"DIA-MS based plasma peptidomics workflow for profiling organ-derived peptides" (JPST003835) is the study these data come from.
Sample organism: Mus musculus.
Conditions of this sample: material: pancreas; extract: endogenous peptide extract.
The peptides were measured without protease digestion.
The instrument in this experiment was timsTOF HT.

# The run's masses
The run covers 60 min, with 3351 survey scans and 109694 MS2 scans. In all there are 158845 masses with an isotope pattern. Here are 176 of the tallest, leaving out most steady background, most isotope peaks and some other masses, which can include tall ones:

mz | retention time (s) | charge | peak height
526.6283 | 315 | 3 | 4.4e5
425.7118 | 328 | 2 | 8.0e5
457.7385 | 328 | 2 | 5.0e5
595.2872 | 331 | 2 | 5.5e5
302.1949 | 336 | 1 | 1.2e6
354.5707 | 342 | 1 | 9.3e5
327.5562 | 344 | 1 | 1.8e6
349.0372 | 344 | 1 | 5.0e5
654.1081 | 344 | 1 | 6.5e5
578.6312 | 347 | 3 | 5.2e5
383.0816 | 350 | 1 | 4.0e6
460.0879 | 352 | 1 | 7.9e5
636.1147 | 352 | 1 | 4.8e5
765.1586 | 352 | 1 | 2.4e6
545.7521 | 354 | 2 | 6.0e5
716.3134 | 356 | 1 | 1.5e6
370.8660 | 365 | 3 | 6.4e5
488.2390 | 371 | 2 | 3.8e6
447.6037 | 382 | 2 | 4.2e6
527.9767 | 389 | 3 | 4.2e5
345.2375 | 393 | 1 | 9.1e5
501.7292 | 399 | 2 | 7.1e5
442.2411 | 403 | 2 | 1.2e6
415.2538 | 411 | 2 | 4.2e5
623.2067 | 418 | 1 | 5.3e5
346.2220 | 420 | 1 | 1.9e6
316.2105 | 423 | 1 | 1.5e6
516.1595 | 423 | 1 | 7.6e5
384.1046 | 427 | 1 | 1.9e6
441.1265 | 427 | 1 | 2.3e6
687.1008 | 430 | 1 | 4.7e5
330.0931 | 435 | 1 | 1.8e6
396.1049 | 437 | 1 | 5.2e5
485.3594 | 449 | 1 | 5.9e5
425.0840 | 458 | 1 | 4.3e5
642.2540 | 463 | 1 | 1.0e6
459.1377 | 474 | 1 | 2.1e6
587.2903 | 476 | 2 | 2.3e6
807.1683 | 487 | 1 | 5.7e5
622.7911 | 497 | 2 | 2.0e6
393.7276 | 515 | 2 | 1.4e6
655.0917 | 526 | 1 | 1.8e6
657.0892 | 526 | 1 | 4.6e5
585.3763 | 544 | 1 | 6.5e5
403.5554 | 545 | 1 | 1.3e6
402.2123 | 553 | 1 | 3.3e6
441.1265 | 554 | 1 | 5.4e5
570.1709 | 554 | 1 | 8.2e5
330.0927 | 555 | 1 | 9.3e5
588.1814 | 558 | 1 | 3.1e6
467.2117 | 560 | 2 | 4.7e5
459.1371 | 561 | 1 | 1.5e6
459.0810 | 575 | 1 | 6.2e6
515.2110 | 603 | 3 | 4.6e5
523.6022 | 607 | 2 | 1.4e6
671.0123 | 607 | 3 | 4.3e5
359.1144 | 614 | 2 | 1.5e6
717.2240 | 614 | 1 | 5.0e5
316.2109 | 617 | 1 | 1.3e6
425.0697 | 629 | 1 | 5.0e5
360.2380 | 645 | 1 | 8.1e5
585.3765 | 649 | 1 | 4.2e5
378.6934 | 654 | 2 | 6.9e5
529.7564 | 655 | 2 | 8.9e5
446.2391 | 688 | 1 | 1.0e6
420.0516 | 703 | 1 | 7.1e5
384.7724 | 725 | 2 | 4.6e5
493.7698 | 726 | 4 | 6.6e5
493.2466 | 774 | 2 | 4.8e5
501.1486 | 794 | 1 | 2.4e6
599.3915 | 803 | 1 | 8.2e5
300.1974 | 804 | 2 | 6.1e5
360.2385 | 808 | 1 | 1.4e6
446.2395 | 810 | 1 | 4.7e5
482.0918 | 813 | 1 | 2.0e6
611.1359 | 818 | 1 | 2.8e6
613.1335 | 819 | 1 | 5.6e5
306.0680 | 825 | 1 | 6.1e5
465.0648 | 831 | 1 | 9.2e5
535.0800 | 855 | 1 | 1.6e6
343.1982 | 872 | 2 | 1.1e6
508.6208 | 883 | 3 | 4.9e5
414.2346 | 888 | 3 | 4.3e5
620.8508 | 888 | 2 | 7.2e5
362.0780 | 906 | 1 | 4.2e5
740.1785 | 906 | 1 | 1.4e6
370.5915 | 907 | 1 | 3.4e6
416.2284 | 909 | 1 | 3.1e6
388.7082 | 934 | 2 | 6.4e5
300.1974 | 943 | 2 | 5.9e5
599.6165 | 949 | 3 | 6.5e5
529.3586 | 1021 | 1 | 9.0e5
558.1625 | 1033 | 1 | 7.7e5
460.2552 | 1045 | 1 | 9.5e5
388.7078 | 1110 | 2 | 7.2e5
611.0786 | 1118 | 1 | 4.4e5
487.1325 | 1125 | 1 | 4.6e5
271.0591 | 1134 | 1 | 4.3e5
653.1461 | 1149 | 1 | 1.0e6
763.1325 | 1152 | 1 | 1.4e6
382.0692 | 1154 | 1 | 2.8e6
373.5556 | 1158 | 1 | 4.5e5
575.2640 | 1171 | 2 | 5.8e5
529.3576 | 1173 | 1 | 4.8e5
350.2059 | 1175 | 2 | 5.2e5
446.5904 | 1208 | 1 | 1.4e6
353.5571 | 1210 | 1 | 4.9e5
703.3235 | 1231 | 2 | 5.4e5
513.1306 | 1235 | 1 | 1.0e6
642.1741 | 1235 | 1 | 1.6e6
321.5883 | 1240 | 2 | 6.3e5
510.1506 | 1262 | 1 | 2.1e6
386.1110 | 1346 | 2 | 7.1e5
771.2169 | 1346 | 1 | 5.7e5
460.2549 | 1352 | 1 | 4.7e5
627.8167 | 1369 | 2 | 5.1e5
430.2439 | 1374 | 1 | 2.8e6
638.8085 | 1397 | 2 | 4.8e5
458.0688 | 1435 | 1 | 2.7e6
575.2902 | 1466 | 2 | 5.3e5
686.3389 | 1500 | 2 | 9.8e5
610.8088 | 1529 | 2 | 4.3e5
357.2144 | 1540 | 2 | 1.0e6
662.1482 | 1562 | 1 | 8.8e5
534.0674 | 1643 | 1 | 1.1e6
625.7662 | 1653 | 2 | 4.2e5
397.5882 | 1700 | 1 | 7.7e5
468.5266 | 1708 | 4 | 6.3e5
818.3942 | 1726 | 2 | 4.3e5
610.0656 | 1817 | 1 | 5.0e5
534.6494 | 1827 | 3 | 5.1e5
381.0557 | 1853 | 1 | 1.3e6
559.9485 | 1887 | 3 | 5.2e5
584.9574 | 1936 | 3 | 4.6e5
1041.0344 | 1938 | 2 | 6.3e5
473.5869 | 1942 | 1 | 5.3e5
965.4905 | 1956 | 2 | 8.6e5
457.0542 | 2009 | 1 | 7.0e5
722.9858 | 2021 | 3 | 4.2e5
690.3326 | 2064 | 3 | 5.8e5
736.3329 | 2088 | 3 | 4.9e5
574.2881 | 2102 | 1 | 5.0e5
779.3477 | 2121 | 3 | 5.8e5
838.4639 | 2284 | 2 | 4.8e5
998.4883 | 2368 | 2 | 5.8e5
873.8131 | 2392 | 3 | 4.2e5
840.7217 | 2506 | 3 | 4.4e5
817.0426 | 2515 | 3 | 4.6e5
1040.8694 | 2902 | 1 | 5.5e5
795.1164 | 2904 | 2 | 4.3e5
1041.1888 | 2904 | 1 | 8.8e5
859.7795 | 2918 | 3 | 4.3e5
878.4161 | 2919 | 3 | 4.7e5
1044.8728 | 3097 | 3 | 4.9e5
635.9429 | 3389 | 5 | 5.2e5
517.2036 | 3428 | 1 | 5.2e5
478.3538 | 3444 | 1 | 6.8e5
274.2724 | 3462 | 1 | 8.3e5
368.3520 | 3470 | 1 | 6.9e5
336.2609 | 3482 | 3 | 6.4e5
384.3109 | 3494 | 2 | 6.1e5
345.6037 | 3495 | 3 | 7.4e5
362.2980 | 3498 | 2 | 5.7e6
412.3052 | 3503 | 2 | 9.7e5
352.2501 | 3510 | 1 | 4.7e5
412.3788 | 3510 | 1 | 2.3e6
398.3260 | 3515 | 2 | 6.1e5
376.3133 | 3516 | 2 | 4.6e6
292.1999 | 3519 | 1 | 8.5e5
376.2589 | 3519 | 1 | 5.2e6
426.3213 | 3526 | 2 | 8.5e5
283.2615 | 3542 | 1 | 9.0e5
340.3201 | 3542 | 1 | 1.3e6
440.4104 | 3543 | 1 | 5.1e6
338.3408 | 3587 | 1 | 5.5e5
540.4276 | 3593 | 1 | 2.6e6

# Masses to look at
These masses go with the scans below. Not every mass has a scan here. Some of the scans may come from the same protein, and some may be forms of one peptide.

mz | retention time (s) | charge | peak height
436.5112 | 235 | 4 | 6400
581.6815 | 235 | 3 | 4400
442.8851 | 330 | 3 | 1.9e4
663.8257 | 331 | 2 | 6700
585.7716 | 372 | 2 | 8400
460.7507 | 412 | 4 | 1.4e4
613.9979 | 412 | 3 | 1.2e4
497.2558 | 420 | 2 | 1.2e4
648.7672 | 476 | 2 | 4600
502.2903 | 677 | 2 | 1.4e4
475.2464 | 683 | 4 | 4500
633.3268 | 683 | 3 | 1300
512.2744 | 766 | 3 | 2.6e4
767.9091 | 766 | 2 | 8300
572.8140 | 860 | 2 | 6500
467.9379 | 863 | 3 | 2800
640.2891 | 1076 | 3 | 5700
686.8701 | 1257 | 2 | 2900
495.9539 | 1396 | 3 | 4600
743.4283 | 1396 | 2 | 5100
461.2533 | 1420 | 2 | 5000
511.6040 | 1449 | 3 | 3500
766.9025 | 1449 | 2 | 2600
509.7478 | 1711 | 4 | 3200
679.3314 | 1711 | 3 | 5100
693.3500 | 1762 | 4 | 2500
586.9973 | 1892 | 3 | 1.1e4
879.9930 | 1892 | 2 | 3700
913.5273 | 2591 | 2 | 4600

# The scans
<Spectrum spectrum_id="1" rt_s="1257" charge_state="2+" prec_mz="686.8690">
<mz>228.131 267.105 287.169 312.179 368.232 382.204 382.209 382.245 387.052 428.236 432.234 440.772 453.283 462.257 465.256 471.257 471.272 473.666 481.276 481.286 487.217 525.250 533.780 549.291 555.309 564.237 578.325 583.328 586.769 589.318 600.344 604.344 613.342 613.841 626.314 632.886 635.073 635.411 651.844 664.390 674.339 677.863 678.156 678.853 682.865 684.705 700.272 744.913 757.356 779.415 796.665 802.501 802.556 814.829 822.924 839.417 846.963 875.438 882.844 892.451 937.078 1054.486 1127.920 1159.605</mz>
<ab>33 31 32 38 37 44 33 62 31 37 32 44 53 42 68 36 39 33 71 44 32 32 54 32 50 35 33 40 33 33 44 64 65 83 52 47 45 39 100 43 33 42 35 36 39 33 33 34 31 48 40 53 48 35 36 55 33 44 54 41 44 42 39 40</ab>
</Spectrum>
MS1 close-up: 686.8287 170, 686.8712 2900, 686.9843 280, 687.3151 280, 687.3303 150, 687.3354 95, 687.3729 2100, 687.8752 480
Identified fragments: 462.257 y4+, 892.451 y8+, 382.209 b4+, 481.276 b5+ +V, 613.342 b12++, 875.438 y8-NH3+, 604.344 b12-H2O++, 453.283 a5+, 677.863 precursor-H2O++, 613.841 b12++ M+1
Match: APVNVTTEVKSVE
Confidence: 0.45
Could also be: something else, probability 0.55
Source protein: Elongation factor 1-alpha 1 (Eef1a1, P10126), if the peptide is right

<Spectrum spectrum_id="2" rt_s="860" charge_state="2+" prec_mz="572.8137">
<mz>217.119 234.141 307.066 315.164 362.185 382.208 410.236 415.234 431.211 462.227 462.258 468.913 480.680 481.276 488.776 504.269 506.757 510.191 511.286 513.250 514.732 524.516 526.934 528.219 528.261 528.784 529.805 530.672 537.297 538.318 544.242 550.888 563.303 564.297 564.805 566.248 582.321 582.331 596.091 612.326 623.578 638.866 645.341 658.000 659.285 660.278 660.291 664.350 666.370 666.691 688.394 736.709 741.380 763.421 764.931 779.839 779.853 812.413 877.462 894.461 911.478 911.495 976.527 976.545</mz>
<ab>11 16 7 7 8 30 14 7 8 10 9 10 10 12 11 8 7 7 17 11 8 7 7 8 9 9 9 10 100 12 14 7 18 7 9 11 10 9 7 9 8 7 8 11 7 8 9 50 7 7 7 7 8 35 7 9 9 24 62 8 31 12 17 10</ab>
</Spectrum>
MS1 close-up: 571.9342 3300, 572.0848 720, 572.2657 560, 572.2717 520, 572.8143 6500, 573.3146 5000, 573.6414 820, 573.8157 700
Identified fragments: 234.141 y2+ +KS, 462.258 y4+ +EV, 563.303 y5+ +T, 664.350 y6+ +T, 763.421 y7+ +V, 877.462 y8+ +N, 976.527 y9+ +V, 488.776 y9++, 537.297 y10++ +P, 382.208 b4+, 481.276 b5+ +V, 582.321 b6+ +T, 812.413 b8+ +TE, 911.478 b9+ +V, 217.119 y2-NH3+, 528.784 y10-NH3++, 894.461 b9-NH3+, 511.286 b10-H2O++, 564.297 precursor-NH3++, 315.164 internal NVT, 410.236 internal PVNV, 431.211 internal VTTE
Match: APVNVTTEVKS
Confidence: 0.99
Source protein: Elongation factor 1-alpha 1 (Eef1a1, P10126)

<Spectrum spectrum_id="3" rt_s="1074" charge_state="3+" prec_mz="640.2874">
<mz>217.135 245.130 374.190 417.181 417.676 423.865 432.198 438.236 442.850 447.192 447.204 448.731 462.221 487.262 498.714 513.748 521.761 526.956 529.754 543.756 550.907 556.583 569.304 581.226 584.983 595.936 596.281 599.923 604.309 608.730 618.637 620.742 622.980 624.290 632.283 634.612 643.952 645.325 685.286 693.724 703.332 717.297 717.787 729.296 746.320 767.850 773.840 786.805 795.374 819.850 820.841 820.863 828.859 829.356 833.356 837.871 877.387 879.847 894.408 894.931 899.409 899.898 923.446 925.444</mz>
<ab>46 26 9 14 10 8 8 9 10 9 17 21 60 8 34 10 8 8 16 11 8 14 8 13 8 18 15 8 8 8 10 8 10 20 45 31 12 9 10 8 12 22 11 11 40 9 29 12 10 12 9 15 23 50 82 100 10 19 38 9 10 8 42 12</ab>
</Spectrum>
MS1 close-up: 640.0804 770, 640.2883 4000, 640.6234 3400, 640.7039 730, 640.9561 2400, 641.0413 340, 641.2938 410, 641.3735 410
Identified fragments: 447.204 y4+, 632.283 y6+ +GQ, 746.320 y7+ +N, 833.356 y8+ +S, 417.181 y8++, 498.714 y9++ +Y, 717.297 y13++, 773.840 y14++ +L, 837.871 y15++ +Q, 894.408 y16++ +I, 245.130 b2+ +MI, 923.446 b8+, 462.221 b8++, 543.756 b9++ +Y, 729.296 y7-NH3+, 828.859 y15-H2O++, 829.356 y15-NH3++, 217.135 a2+, 634.612 precursor-NH3+++
Match: MIQLHNGEYSNGQHGFS
Confidence: 0.99
Source protein: Procathepsin L (Ctsl, P06797)

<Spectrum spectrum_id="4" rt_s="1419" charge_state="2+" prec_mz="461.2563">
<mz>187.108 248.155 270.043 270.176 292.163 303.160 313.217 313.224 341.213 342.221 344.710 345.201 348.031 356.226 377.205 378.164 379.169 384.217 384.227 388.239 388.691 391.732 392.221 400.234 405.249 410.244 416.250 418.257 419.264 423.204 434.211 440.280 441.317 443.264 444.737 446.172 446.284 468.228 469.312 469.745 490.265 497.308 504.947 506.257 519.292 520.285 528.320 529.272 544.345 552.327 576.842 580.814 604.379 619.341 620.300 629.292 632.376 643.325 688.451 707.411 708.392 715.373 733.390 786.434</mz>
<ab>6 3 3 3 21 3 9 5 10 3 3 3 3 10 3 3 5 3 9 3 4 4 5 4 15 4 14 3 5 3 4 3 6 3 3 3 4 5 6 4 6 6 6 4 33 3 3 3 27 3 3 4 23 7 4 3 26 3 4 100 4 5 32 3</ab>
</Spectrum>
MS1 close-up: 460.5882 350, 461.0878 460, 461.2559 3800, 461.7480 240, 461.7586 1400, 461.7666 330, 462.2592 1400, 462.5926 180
Identified fragments: 303.160 y4+, 416.250 y5+ +I, 544.345 y6+ +K, 707.411 y7+ +Y, 378.164 b3+ +DVY, 506.257 b4+ +K, 619.341 b5+ +I, 733.390 b7+ +GG, 715.373 b7-H2O+, 187.108 a2+, 356.226 internal KIGG, 405.249 internal YKI
Match: DVYKIGGIG
Confidence: 0.99
Source protein: Elongation factor 1-alpha 1 (Eef1a1, P10126) (or a close relative)

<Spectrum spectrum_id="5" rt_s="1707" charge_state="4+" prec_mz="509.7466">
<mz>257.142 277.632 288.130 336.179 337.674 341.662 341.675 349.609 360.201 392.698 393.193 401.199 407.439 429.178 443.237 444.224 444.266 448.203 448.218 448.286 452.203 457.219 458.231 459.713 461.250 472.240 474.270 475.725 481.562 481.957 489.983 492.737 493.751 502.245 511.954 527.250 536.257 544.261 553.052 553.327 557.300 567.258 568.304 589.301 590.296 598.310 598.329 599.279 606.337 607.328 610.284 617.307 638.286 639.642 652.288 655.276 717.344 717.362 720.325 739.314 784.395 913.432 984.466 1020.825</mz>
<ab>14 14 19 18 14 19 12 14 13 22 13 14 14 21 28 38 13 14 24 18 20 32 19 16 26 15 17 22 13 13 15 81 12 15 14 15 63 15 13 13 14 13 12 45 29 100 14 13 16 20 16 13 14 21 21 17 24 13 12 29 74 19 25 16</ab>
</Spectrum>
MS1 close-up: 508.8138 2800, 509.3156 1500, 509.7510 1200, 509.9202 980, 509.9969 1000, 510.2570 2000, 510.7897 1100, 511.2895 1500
Identified fragments: 461.250 y3+ +QWK, 598.310 y4+ +H, 784.395 y5+ +W, 392.698 y5++, 913.432 y6+ +E, 457.219 y6++, 984.466 y7+ +A, 492.737 y7++, 536.257 y8++ +S, 474.270 b4+, 589.301 b5+ +D, 717.362 b6+ +Q, 443.237 y3-H2O+, 444.224 y3-NH3+, 448.218 y6-H2O++, 527.250 y8-H2O++, 452.203 internal WHQ, 638.286 internal WHQW
Match: TPKFDQTFSAEWHQWK
Confidence: 0.99
Source protein: Procathepsin L (Ctsl, P06797)

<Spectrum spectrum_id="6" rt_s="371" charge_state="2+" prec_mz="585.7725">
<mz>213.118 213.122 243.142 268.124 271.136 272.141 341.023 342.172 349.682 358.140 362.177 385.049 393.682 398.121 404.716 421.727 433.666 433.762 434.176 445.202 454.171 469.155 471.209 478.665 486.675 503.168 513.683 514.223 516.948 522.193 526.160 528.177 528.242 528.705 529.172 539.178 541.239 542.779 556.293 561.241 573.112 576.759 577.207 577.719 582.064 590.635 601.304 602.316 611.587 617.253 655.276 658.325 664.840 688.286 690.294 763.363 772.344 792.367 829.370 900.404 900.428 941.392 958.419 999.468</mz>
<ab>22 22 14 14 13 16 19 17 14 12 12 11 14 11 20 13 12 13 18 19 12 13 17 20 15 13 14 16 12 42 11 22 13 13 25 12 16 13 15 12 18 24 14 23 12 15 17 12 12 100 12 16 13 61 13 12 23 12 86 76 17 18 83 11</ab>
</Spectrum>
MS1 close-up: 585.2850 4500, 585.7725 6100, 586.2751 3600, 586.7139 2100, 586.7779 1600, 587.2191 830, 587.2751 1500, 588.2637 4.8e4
Identified fragments: 213.122 y2+ +PP, 772.344 y7+, 829.370 y8+ +G, 900.404 y9+ +A, 999.468 y10+ +V, 271.136 b3+ +GNV, 342.172 b4+ +A, 514.223 b6+ +GD, 958.419 b10+, 528.242 b11++ +P, 941.392 b10-NH3+, 243.142 a3+, 576.759 precursor-H2O++, 445.202 internal DSKN
Match: GNVAGDSKNDPP
Confidence: 0.99
Source protein: Elongation factor 1-alpha 1 (Eef1a1, P10126)

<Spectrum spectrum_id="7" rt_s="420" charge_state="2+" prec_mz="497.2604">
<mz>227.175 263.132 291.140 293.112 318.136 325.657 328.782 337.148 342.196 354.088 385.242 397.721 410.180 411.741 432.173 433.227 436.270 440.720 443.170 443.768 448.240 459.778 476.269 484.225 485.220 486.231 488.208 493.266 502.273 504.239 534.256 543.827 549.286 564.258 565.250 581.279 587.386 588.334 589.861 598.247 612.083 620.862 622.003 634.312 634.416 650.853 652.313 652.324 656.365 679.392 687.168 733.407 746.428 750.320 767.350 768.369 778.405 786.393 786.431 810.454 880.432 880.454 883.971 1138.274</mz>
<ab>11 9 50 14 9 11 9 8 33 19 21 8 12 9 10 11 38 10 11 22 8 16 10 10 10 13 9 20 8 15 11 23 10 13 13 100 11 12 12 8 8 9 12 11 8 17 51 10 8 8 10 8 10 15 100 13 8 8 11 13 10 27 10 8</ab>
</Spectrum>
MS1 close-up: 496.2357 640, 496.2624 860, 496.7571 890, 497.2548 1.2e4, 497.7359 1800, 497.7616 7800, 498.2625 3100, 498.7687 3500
Identified fragments: 484.225 y4+, 581.279 y5+ +P, 291.140 y5++, 652.313 y6+ +A, 767.350 y7+ +D, 880.432 y8+ +I, 440.720 y8++, 227.175 b2+ +II, 342.196 b3+ +D, 410.180 y3-NH3+, 564.258 y5-NH3+, 634.312 y6-H2O+, 750.320 y7-NH3+, 448.240 internal PGHR
Match: IIDAPGHRD
Confidence: 0.95
Source protein: Elongation factor 1-alpha 1 (Eef1a1, P10126) (or a close relative)

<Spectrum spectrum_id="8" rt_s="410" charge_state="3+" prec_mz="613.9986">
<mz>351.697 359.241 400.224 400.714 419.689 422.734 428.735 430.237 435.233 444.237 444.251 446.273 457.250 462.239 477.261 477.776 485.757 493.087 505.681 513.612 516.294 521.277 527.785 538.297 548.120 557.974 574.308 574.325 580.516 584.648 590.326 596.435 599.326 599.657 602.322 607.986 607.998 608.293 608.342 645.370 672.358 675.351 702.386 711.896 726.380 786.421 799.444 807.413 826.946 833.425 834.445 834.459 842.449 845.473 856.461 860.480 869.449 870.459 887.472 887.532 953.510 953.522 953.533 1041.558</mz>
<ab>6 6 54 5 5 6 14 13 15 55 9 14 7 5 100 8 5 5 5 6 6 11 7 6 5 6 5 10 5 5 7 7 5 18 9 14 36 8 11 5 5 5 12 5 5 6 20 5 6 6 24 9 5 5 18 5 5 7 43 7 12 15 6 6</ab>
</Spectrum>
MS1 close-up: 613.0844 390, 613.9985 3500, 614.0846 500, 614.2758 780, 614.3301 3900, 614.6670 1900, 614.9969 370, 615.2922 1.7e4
Identified fragments: 359.241 y3+ +ALR, 446.273 y4+ +S, 574.325 y5+ +Q, 645.370 y6+ +A, 702.386 y7+ +G, 351.697 y7++, 799.444 y8+ +P, 400.224 y8++, 856.461 y9+ +G, 428.735 y9++, 953.522 y10+ +P, 477.261 y10++, 527.785 y11++ +T, 834.445 y17++, 786.421 b8+, 887.472 b9+ +T, 444.237 b9++, 1041.558 b11+ +PG, 521.277 b11++, 833.425 b18++, 711.896 y14-NH3++, 869.449 b9-H2O+, 870.459 b9-NH3+, 435.233 b9-H2O++, 607.998 precursor-H2O+++
Match: ATGGNRTKTPGPGAQSALR
Confidence: 0.99
Source protein: Small ribosomal subunit protein uS11 (Rps14, P62264)

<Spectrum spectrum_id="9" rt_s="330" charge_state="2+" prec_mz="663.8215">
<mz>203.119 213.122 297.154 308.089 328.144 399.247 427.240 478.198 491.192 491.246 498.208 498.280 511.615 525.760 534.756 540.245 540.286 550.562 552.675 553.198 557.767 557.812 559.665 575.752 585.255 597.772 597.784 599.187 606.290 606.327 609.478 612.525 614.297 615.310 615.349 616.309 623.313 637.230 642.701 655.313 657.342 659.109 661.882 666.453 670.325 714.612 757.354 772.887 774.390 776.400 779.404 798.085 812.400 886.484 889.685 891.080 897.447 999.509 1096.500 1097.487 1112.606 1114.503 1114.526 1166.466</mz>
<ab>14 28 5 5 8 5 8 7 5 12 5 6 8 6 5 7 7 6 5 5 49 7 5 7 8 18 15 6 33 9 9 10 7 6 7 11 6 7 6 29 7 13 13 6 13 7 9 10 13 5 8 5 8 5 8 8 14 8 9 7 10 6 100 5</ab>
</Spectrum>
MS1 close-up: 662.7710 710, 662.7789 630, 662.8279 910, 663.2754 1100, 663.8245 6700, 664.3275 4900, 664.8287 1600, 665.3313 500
Against scan 6, the neutral mass is about 156.10 Da heavier. Shared peaks include that scan's y2+. Shifted by that mass, divided by the ion's charge: that scan's b3+ to 427.240 (b4+ here), b4+ to 498.280 (b5+ here), b6+ to 670.325 (b7+ here), b10+ to 1114.526 (b11+ here), b11++ to 606.290 (b12++ here).
Identified fragments: 213.122 y2+ +PP, 328.144 y3+ +D, 427.240 b4+, 498.280 b5+ +A, 670.325 b7+ +GD, 757.354 b8+ +S, 999.509 b10+ +KN, 1114.526 b11+ +D, 557.767 b11++, 606.290 b12++ +P, 491.246 b10-H2O++, 1096.500 b11-H2O+, 1097.487 b11-NH3+, 597.784 b12-NH3++, 399.247 a4+, 655.313 precursor-NH3++
Match: RGNVAGDSKNDPP
Confidence: 0.99
Source protein: Elongation factor 1-alpha 1 (Eef1a1, P10126)

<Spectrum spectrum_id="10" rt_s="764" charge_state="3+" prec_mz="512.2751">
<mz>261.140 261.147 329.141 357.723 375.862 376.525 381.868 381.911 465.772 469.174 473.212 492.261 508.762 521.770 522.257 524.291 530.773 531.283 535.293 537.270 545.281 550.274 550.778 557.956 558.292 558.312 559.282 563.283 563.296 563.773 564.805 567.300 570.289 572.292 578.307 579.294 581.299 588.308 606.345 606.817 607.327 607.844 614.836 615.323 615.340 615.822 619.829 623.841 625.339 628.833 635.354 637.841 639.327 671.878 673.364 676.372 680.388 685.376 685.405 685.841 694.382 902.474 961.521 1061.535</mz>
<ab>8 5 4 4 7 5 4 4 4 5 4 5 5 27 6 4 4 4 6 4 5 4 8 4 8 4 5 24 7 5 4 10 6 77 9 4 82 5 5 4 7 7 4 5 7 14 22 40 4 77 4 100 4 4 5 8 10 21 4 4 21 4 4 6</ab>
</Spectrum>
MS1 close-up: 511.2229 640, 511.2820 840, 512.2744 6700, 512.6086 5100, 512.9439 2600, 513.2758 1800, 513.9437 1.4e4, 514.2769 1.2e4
Identified fragments: 261.147 y2+ +LE, 902.474 b9+, 530.773 b11++ +GT, 581.299 b12++ +T, 637.841 b13++ +L, 694.382 b14++ +L, 558.312 y5-H2O+, 615.340 y6-H2O+, 521.770 b11-H2O++, 522.257 b11-NH3++, 572.292 b12-H2O++, 628.833 b13-H2O++, 685.376 b14-H2O++
Match: VTRKDGSASGTTLLE
Confidence: 0.90
Source protein: Elongation factor 1-alpha 1 (Eef1a1, P10126)

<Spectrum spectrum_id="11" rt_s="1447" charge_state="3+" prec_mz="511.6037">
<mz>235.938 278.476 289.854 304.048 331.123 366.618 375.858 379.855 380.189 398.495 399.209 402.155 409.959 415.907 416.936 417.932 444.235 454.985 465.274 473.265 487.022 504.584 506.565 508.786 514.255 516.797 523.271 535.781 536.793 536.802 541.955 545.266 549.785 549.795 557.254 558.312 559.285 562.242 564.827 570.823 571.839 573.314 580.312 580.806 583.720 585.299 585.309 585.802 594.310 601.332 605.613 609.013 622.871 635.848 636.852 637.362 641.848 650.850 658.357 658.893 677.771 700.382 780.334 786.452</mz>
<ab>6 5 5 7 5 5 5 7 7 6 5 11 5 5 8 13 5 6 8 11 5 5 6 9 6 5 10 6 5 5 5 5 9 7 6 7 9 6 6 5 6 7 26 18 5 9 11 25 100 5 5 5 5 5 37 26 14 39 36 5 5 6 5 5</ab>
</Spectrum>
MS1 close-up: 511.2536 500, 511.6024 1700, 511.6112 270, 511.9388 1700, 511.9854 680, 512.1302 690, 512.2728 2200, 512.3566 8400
Identified fragments: 473.265 y14+++, 545.266 b5+, 658.357 b6+ +L, 786.452 b7+ +K, 523.271 b10++ +SGD, 594.310 b12++ +AA, 650.850 b13++ +I, 700.382 b14++ +V, 380.189 b4-H2O+, 549.785 b11-H2O++, 641.848 b13-H2O++, 331.123 internal SGDA
Match: DGPKFLKSGDAAIVD
Confidence: 0.99
Source protein: Elongation factor 1-alpha 1 (Eef1a1, P10126)

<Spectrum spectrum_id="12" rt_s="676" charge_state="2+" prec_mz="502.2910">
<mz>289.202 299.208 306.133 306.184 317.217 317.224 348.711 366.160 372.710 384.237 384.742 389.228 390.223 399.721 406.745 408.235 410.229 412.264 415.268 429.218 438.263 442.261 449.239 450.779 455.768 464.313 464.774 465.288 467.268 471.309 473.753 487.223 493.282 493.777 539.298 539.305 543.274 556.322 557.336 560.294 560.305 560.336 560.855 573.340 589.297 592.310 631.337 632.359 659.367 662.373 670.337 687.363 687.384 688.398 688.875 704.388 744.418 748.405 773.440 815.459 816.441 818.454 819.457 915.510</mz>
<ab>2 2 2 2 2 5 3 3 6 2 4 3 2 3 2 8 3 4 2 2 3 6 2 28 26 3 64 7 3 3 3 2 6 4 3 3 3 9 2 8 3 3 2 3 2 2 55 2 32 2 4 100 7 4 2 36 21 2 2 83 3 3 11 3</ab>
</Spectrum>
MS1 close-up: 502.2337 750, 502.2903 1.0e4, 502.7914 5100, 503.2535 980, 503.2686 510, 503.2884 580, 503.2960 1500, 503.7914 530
Identified fragments: 317.217 y3+ +KIG, 592.310 y6+ +SGM, 748.405 y7+ +R, 819.457 y8+ +A, 410.229 y8++, 412.264 b4+, 556.322 b6+ +SG, 687.363 b7+ +M, 815.459 b8+ +K, 408.235 b8++, 464.774 b9++ +I, 299.208 y3-H2O+, 915.510 y9-NH3+, 539.298 b6-NH3+, 670.337 b7-NH3+, 399.721 b8-NH3++, 455.768 b9-H2O++, 659.367 a7+, 493.282 precursor-H2O++, 493.777 precursor-NH3++
Match: ALARSGMKIG
Confidence: 0.99
Source protein: Small ribosomal subunit protein uS11 (Rps14, P62264)

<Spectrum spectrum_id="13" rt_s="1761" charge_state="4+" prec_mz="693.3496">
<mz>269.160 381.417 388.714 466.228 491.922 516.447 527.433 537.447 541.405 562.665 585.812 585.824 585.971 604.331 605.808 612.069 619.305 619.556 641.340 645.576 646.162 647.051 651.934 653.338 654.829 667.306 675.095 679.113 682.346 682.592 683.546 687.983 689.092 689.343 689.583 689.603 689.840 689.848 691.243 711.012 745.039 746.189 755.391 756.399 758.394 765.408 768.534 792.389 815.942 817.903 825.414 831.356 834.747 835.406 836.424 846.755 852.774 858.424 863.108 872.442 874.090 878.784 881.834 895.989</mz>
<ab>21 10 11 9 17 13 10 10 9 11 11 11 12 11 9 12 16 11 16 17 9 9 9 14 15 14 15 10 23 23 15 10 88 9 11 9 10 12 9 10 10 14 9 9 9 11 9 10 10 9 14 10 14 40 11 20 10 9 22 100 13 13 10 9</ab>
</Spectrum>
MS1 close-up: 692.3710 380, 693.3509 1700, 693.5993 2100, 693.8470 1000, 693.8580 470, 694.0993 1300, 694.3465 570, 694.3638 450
Identified fragments: 269.160 y2+ +LH, 641.340 y5+ +MIQ, 585.812 y9++, 689.092 precursor-NH3++++, 689.343 precursor-NH3++++ M+1
Match: TNEEEWRRAIWEKNMRMIQLH
Confidence: 0.60
Could also be: something else, probability 0.40
Source protein: Procathepsin L (Ctsl, P06797), if the peptide is right

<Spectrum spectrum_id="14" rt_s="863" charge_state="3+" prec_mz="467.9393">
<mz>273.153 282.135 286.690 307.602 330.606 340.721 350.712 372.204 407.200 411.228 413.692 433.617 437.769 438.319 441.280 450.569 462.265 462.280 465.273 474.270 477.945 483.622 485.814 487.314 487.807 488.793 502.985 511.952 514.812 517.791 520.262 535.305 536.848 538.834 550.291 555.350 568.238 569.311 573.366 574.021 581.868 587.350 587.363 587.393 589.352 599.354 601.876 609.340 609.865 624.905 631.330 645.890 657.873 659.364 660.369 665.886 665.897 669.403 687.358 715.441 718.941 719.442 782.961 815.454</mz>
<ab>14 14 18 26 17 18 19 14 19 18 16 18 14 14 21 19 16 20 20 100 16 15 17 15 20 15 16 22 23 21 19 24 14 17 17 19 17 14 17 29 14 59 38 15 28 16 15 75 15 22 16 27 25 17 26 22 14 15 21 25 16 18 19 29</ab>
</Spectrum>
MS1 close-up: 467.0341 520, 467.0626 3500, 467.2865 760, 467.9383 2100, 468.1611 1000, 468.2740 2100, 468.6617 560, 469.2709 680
Relative to scan 12, this peptide measures about 398.23 Da heavier. Recurring here: scan 12's b7+ and b8+. Moved by the same mass, divided by the ion's charge: that scan's y3+ to 715.441 (y6+ here), y8++ to 609.340 (y11++ here).
Identified fragments: 474.270 y4+, 587.350 y5+ +I, 715.441 y6+ +K, 609.340 y11++, 665.886 y12++ +L, 687.358 b7+, 815.454 b8+ +K, 659.364 a7+, 462.265 precursor-NH3+++
Match: ALARSGMKIGRIE
Confidence: 0.90
Source protein: Small ribosomal subunit protein uS11 (Rps14, P62264)

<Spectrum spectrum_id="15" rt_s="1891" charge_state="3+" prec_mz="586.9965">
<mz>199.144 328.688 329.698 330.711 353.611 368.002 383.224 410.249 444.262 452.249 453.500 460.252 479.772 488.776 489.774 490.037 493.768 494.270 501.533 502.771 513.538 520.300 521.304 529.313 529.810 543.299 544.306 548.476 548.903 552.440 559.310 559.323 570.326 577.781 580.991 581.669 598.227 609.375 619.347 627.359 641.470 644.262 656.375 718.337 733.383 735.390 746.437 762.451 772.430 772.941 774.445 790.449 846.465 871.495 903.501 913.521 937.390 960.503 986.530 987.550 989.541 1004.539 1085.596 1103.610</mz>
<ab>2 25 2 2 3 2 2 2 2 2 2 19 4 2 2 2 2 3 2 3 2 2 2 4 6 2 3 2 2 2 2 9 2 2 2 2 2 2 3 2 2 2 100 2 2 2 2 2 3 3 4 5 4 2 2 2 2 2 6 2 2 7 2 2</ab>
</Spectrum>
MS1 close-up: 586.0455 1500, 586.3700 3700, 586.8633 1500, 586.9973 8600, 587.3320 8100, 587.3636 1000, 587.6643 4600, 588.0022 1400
Identified fragments: 460.252 y4+, 559.323 y5+ +V, 656.375 y6+ +P, 328.688 y6++, 913.521 y9+ +GTV, 627.359 y13++, 772.941 y15++ +YK, 619.347 b5+, 733.383 b7+ +GG, 846.465 b8+ +I, 903.501 b9+ +G, 452.249 b9++, 1004.539 b10+ +T, 502.771 b10++, 1103.610 b11+ +V, 986.530 b10-H2O+, 493.768 b10-H2O++, 494.270 b10-NH3++, 1085.596 b11-H2O+, 543.299 b11-H2O++, 580.991 precursor-H2O+++, 410.249 internal PVGR
Match: DVYKIGGIGTVPVGRVE
Confidence: 0.99
Source protein: Elongation factor 1-alpha 1 (Eef1a1, P10126) (or a close relative)

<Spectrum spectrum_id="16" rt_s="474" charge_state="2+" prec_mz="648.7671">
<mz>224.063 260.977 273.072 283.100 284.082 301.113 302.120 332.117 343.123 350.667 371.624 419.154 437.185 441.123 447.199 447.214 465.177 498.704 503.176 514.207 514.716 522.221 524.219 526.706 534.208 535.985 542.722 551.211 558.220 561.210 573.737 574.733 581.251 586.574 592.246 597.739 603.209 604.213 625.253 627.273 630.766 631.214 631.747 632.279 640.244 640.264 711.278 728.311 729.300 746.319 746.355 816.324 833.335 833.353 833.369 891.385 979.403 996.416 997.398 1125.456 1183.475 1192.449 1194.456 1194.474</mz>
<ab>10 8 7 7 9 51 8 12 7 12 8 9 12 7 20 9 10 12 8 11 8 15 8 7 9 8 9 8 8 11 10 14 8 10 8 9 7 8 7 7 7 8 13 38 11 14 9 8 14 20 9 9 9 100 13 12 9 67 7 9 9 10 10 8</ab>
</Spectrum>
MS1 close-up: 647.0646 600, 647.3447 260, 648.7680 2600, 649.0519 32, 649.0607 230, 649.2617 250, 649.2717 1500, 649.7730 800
Compared with scan 3, this peptide measures about 622.32 Da lighter. Shared peaks include that scan's y4+, y6+, y7+, y8+ and y9++.
Identified fragments: 447.199 y4+, 632.279 y6+ +GQ, 746.319 y7+ +N, 833.353 y8+ +S, 996.416 y9+ +Y, 498.704 y9++, 1125.456 y10+ +E, 301.113 b3+ +NGE, 551.211 b5+ +YS, 728.311 y7-H2O+, 729.300 y7-NH3+, 816.324 y8-NH3+, 979.403 y9-NH3+, 283.100 b3-H2O+, 284.082 b3-NH3+, 640.244 precursor-NH3++
Match: NGEYSNGQHGFS
Confidence: 0.99
Source protein: Procathepsin L (Ctsl, P06797)

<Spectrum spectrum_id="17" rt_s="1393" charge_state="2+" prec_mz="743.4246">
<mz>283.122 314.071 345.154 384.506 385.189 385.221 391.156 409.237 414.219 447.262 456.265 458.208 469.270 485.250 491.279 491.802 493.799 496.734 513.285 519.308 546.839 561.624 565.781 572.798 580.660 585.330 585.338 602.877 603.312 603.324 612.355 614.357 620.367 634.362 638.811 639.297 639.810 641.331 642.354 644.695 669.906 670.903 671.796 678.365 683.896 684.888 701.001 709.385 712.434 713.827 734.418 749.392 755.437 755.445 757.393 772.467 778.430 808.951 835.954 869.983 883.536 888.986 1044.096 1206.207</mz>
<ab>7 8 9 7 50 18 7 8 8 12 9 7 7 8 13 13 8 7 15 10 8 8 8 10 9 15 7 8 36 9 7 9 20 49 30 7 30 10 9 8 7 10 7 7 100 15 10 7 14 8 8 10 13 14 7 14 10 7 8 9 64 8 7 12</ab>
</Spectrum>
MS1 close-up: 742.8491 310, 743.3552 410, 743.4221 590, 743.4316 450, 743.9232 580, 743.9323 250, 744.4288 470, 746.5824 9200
Identified fragments: 603.312 y6+, 385.221 b3+ +RVE, 642.354 b6+ +TGV, 755.445 b7+ +L, 883.536 b8+ +K, 519.308 b10++ +PG, 634.362 b12++ +MV, 683.896 b13++ +V, 614.357 a6+, 734.418 precursor-H2O++, 385.189 internal PGMV, 414.219 internal KPGM
Match: RVETGVLKPGMVVT
Confidence: 0.99
Source protein: Elongation factor 1-alpha 1 (Eef1a1, P10126)

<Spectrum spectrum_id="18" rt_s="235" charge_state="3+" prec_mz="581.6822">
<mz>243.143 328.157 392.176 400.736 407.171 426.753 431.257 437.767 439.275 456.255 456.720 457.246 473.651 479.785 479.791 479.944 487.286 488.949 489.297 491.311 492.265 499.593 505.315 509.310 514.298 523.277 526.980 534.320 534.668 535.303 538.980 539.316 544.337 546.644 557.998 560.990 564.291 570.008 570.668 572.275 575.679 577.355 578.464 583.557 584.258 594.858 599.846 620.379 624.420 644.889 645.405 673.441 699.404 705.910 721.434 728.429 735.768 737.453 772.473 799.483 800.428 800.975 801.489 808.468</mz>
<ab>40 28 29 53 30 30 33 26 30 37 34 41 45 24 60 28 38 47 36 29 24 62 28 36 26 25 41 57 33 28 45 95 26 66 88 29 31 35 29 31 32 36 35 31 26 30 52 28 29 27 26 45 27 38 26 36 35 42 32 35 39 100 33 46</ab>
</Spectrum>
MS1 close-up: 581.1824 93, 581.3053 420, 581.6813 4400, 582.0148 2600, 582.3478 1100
Identified fragments: 673.441 y6+, 801.489 y7+ +Q, 544.337 y10++ +KSA, 594.858 y11++ +T, 772.473 y15++, 800.975 y16++ +G, 534.320 y16+++, 557.998 y17+++ +A, 328.157 b5+, 456.255 b6+ +K, 599.846 b13++, 699.404 b15++ +AQ, 728.429 y14-NH3++, 575.679 precursor-H2O+++
Match: AAGAGKVTKSAQKAQKAK
Confidence: 0.99
Source protein: Elongation factor 1-alpha 1 (Eef1a1, P10126)

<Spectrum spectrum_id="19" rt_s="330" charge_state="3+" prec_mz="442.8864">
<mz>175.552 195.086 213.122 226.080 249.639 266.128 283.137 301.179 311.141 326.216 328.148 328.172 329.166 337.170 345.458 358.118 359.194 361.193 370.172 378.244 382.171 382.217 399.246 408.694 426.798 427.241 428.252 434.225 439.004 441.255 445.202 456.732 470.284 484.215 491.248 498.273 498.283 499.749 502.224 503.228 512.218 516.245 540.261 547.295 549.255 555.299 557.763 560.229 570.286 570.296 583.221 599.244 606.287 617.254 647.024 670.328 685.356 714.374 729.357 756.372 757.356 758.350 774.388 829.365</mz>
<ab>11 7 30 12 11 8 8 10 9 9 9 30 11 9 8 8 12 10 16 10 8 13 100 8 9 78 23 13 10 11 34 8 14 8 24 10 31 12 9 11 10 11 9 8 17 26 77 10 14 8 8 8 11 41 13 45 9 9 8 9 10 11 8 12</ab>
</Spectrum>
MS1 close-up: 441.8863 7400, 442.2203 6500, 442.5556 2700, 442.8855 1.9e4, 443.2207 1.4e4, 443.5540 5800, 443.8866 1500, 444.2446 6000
The same neutral mass as scan 9, in a different charge state and at about the same time. Recurring here: scan 9's b4+, b5+, b7+, b8+, b11++, b12++, y2+ and y3+.
Identified fragments: 213.122 y2+ +PP, 328.148 y3+ +D, 570.286 y5+ +KN, 329.166 y6++ +S, 829.365 y8+ +GD, 328.172 b3+ +RGN, 427.241 b4+ +V, 498.283 b5+ +A, 249.639 b5++, 555.299 b6+ +G, 670.328 b7+ +D, 757.356 b8+ +S, 557.763 b11++ +KND, 606.287 b12++ +P, 311.141 b3-NH3+, 370.172 b8-H2O++, 434.225 b9-H2O++, 491.248 b10-H2O++, 549.255 b11-NH3++, 399.246 a4+, 470.284 a5+, 729.357 a8+, 445.202 internal DSKN
Match: RGNVAGDSKNDPP
Confidence: 0.99
Source protein: Elongation factor 1-alpha 1 (Eef1a1, P10126)

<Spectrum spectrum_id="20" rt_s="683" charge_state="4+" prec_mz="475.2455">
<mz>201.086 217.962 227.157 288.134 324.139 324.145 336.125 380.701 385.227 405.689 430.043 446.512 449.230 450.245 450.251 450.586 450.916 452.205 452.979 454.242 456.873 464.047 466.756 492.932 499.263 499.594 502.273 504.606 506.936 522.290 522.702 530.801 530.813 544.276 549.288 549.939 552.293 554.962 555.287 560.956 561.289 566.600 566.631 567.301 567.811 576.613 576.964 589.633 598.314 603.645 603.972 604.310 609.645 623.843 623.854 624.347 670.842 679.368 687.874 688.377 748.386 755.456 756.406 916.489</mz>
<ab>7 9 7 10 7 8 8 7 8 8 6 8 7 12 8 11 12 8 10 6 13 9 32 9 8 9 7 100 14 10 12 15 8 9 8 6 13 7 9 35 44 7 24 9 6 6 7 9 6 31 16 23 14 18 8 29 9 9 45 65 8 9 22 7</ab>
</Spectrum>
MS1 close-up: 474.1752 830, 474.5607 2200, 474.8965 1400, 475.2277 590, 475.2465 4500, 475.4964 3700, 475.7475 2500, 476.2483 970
Identified fragments: 466.756 y7++, 530.801 y8++ +K, 623.843 y9++ +W, 687.874 y10++ +Q, 756.406 y11++ +H, 504.606 y11+++, 566.631 y12+++ +W, 609.645 y13+++ +E, 201.086 b2+ +AE, 522.290 y8-NH3++, 679.368 y10-NH3++, 452.205 internal WHQ, 454.242 internal KSTH, 688.377 y10++ M+1
Match: AEWHQWKSTHRRLY
Confidence: 0.99
Source protein: Procathepsin L (Ctsl, P06797)

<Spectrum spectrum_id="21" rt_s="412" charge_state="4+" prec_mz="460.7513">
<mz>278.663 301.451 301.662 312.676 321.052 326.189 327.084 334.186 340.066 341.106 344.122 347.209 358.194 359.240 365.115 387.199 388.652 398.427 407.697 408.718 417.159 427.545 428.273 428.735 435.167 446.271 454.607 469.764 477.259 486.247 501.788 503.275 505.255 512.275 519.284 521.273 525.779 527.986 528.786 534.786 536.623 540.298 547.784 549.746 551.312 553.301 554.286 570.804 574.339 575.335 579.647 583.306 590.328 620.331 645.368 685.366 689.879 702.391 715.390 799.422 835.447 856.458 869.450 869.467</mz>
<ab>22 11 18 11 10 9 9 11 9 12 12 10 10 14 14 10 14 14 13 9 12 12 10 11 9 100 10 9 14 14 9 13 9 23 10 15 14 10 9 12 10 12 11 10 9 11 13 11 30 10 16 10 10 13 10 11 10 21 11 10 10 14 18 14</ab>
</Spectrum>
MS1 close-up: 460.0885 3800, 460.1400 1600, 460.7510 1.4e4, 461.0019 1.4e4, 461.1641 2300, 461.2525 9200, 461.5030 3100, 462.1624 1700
The same neutral mass as scan 8, at another charge and at about the same time. The peaks in common include that scan's y3+, y4+, y5+, y6+, y7+, y9+, y9++ and y10++.
Identified fragments: 359.240 y3+ +ALR, 446.271 y4+ +S, 574.339 y5+ +Q, 645.368 y6+ +A, 702.391 y7+ +G, 856.458 y9+ +GP, 428.735 y9++, 477.259 y10++ +P, 590.328 y18+++, 521.273 b11++, 278.663 y5-H2O++, 685.366 y7-NH3+, 869.450 b9-H2O+, 512.275 b11-H2O++
Match: ATGGNRTKTPGPGAQSALR
Confidence: 0.99
Source protein: Small ribosomal subunit protein uS11 (Rps14, P62264)

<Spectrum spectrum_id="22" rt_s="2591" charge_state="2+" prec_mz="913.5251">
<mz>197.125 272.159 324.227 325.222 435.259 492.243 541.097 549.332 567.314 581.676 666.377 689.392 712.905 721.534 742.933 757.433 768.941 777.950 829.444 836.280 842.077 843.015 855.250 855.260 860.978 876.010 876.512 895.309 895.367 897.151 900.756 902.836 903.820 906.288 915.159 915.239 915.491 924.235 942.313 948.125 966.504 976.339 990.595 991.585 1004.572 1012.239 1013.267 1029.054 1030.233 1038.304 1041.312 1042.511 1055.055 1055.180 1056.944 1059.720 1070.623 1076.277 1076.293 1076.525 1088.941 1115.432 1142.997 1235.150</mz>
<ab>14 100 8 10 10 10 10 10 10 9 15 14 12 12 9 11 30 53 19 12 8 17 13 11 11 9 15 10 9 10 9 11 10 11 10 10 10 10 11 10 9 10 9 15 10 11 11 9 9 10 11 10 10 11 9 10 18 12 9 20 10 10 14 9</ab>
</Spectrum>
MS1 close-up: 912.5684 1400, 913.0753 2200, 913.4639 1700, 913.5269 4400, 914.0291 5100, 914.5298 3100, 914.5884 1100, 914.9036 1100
Identified fragments: 272.159 y3+ +PVG, 324.227 b3+ +LPL, 567.314 b5+ +QD, 666.377 b6+ +V, 829.444 b7+ +Y, 1070.623 b9+ +KI, 777.950 b15++, 876.010 b17++ +PV, 435.259 b4-NH3+, 768.941 b15-H2O++, 876.512 b17++ M+1
Match: LPLQDVYKIGGIGTVPVG
Confidence: 0.90
Source protein: Elongation factor 1-alpha 1 (Eef1a1, P10126) (or a close relative)

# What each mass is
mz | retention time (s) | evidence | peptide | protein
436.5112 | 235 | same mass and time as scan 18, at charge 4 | AAGAGKVTKSAQKAQKAK | Eef1a1
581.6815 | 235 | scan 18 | AAGAGKVTKSAQKAQKAK | Eef1a1
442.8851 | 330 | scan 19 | RGNVAGDSKNDPP | Eef1a1
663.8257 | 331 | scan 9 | RGNVAGDSKNDPP | Eef1a1
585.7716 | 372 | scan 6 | GNVAGDSKNDPP | Eef1a1
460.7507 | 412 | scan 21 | ATGGNRTKTPGPGAQSALR | Rps14
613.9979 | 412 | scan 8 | ATGGNRTKTPGPGAQSALR | Rps14
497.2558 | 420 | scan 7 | IIDAPGHRD | Eef1a1 (or a close relative)
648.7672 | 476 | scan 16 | NGEYSNGQHGFS | Ctsl
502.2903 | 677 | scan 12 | ALARSGMKIG | Rps14
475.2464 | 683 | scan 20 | AEWHQWKSTHRRLY | Ctsl
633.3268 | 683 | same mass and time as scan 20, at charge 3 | AEWHQWKSTHRRLY | Ctsl
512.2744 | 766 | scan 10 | VTRKDGSASGTTLLE | Eef1a1
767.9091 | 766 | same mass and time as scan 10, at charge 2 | VTRKDGSASGTTLLE | Eef1a1
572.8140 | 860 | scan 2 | APVNVTTEVKS | Eef1a1
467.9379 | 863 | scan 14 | ALARSGMKIGRIE | Rps14
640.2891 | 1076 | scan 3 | MIQLHNGEYSNGQHGFS | Ctsl
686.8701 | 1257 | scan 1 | APVNVTTEVKSVE (only a guess) | Eef1a1, if the peptide is right
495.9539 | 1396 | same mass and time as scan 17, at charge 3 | RVETGVLKPGMVVT | Eef1a1
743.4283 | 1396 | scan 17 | RVETGVLKPGMVVT | Eef1a1
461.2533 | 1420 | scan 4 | DVYKIGGIG | Eef1a1 (or a close relative)
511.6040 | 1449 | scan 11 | DGPKFLKSGDAAIVD | Eef1a1
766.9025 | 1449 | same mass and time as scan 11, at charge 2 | DGPKFLKSGDAAIVD | Eef1a1
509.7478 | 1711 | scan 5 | TPKFDQTFSAEWHQWK | Ctsl
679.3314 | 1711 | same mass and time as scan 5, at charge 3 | TPKFDQTFSAEWHQWK | Ctsl
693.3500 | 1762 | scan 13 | TNEEEWRRAIWEKNMRMIQLH (uncertain) | Ctsl, if the peptide is right
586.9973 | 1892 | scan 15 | DVYKIGGIGTVPVGRVE | Eef1a1 (or a close relative)
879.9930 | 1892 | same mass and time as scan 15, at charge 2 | DVYKIGGIGTVPVGRVE | Eef1a1 (or a close relative)
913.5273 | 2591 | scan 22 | LPLQDVYKIGGIGTVPVG | Eef1a1 (or a close relative)

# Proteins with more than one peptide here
- Scans 2, 4, 6, 7, 9, 10, 11, 15, 17, 18, 19 and 22: 11 peptides of Elongation factor 1-alpha 1 (Eef1a1, P10126). These scans cover residues 89-97, 216-230, 248-279, 281-291, 322-334, 389-403 and 445-462 of its 462 residues. 4 of the peptides could also come from a close relative. Scan 1 may belong here too.
- Scans 3, 5, 16 and 20: 4 peptides of Procathepsin L (Ctsl, P06797). These scans cover residues 18-40 and 58-74 of its 334 residues. Scan 13 may belong here too.
- Scans 8, 12, 14 and 21: 3 peptides of Small ribosomal subunit protein uS11 (Rps14, P62264). These scans cover residues 99-130 of its 151 residues.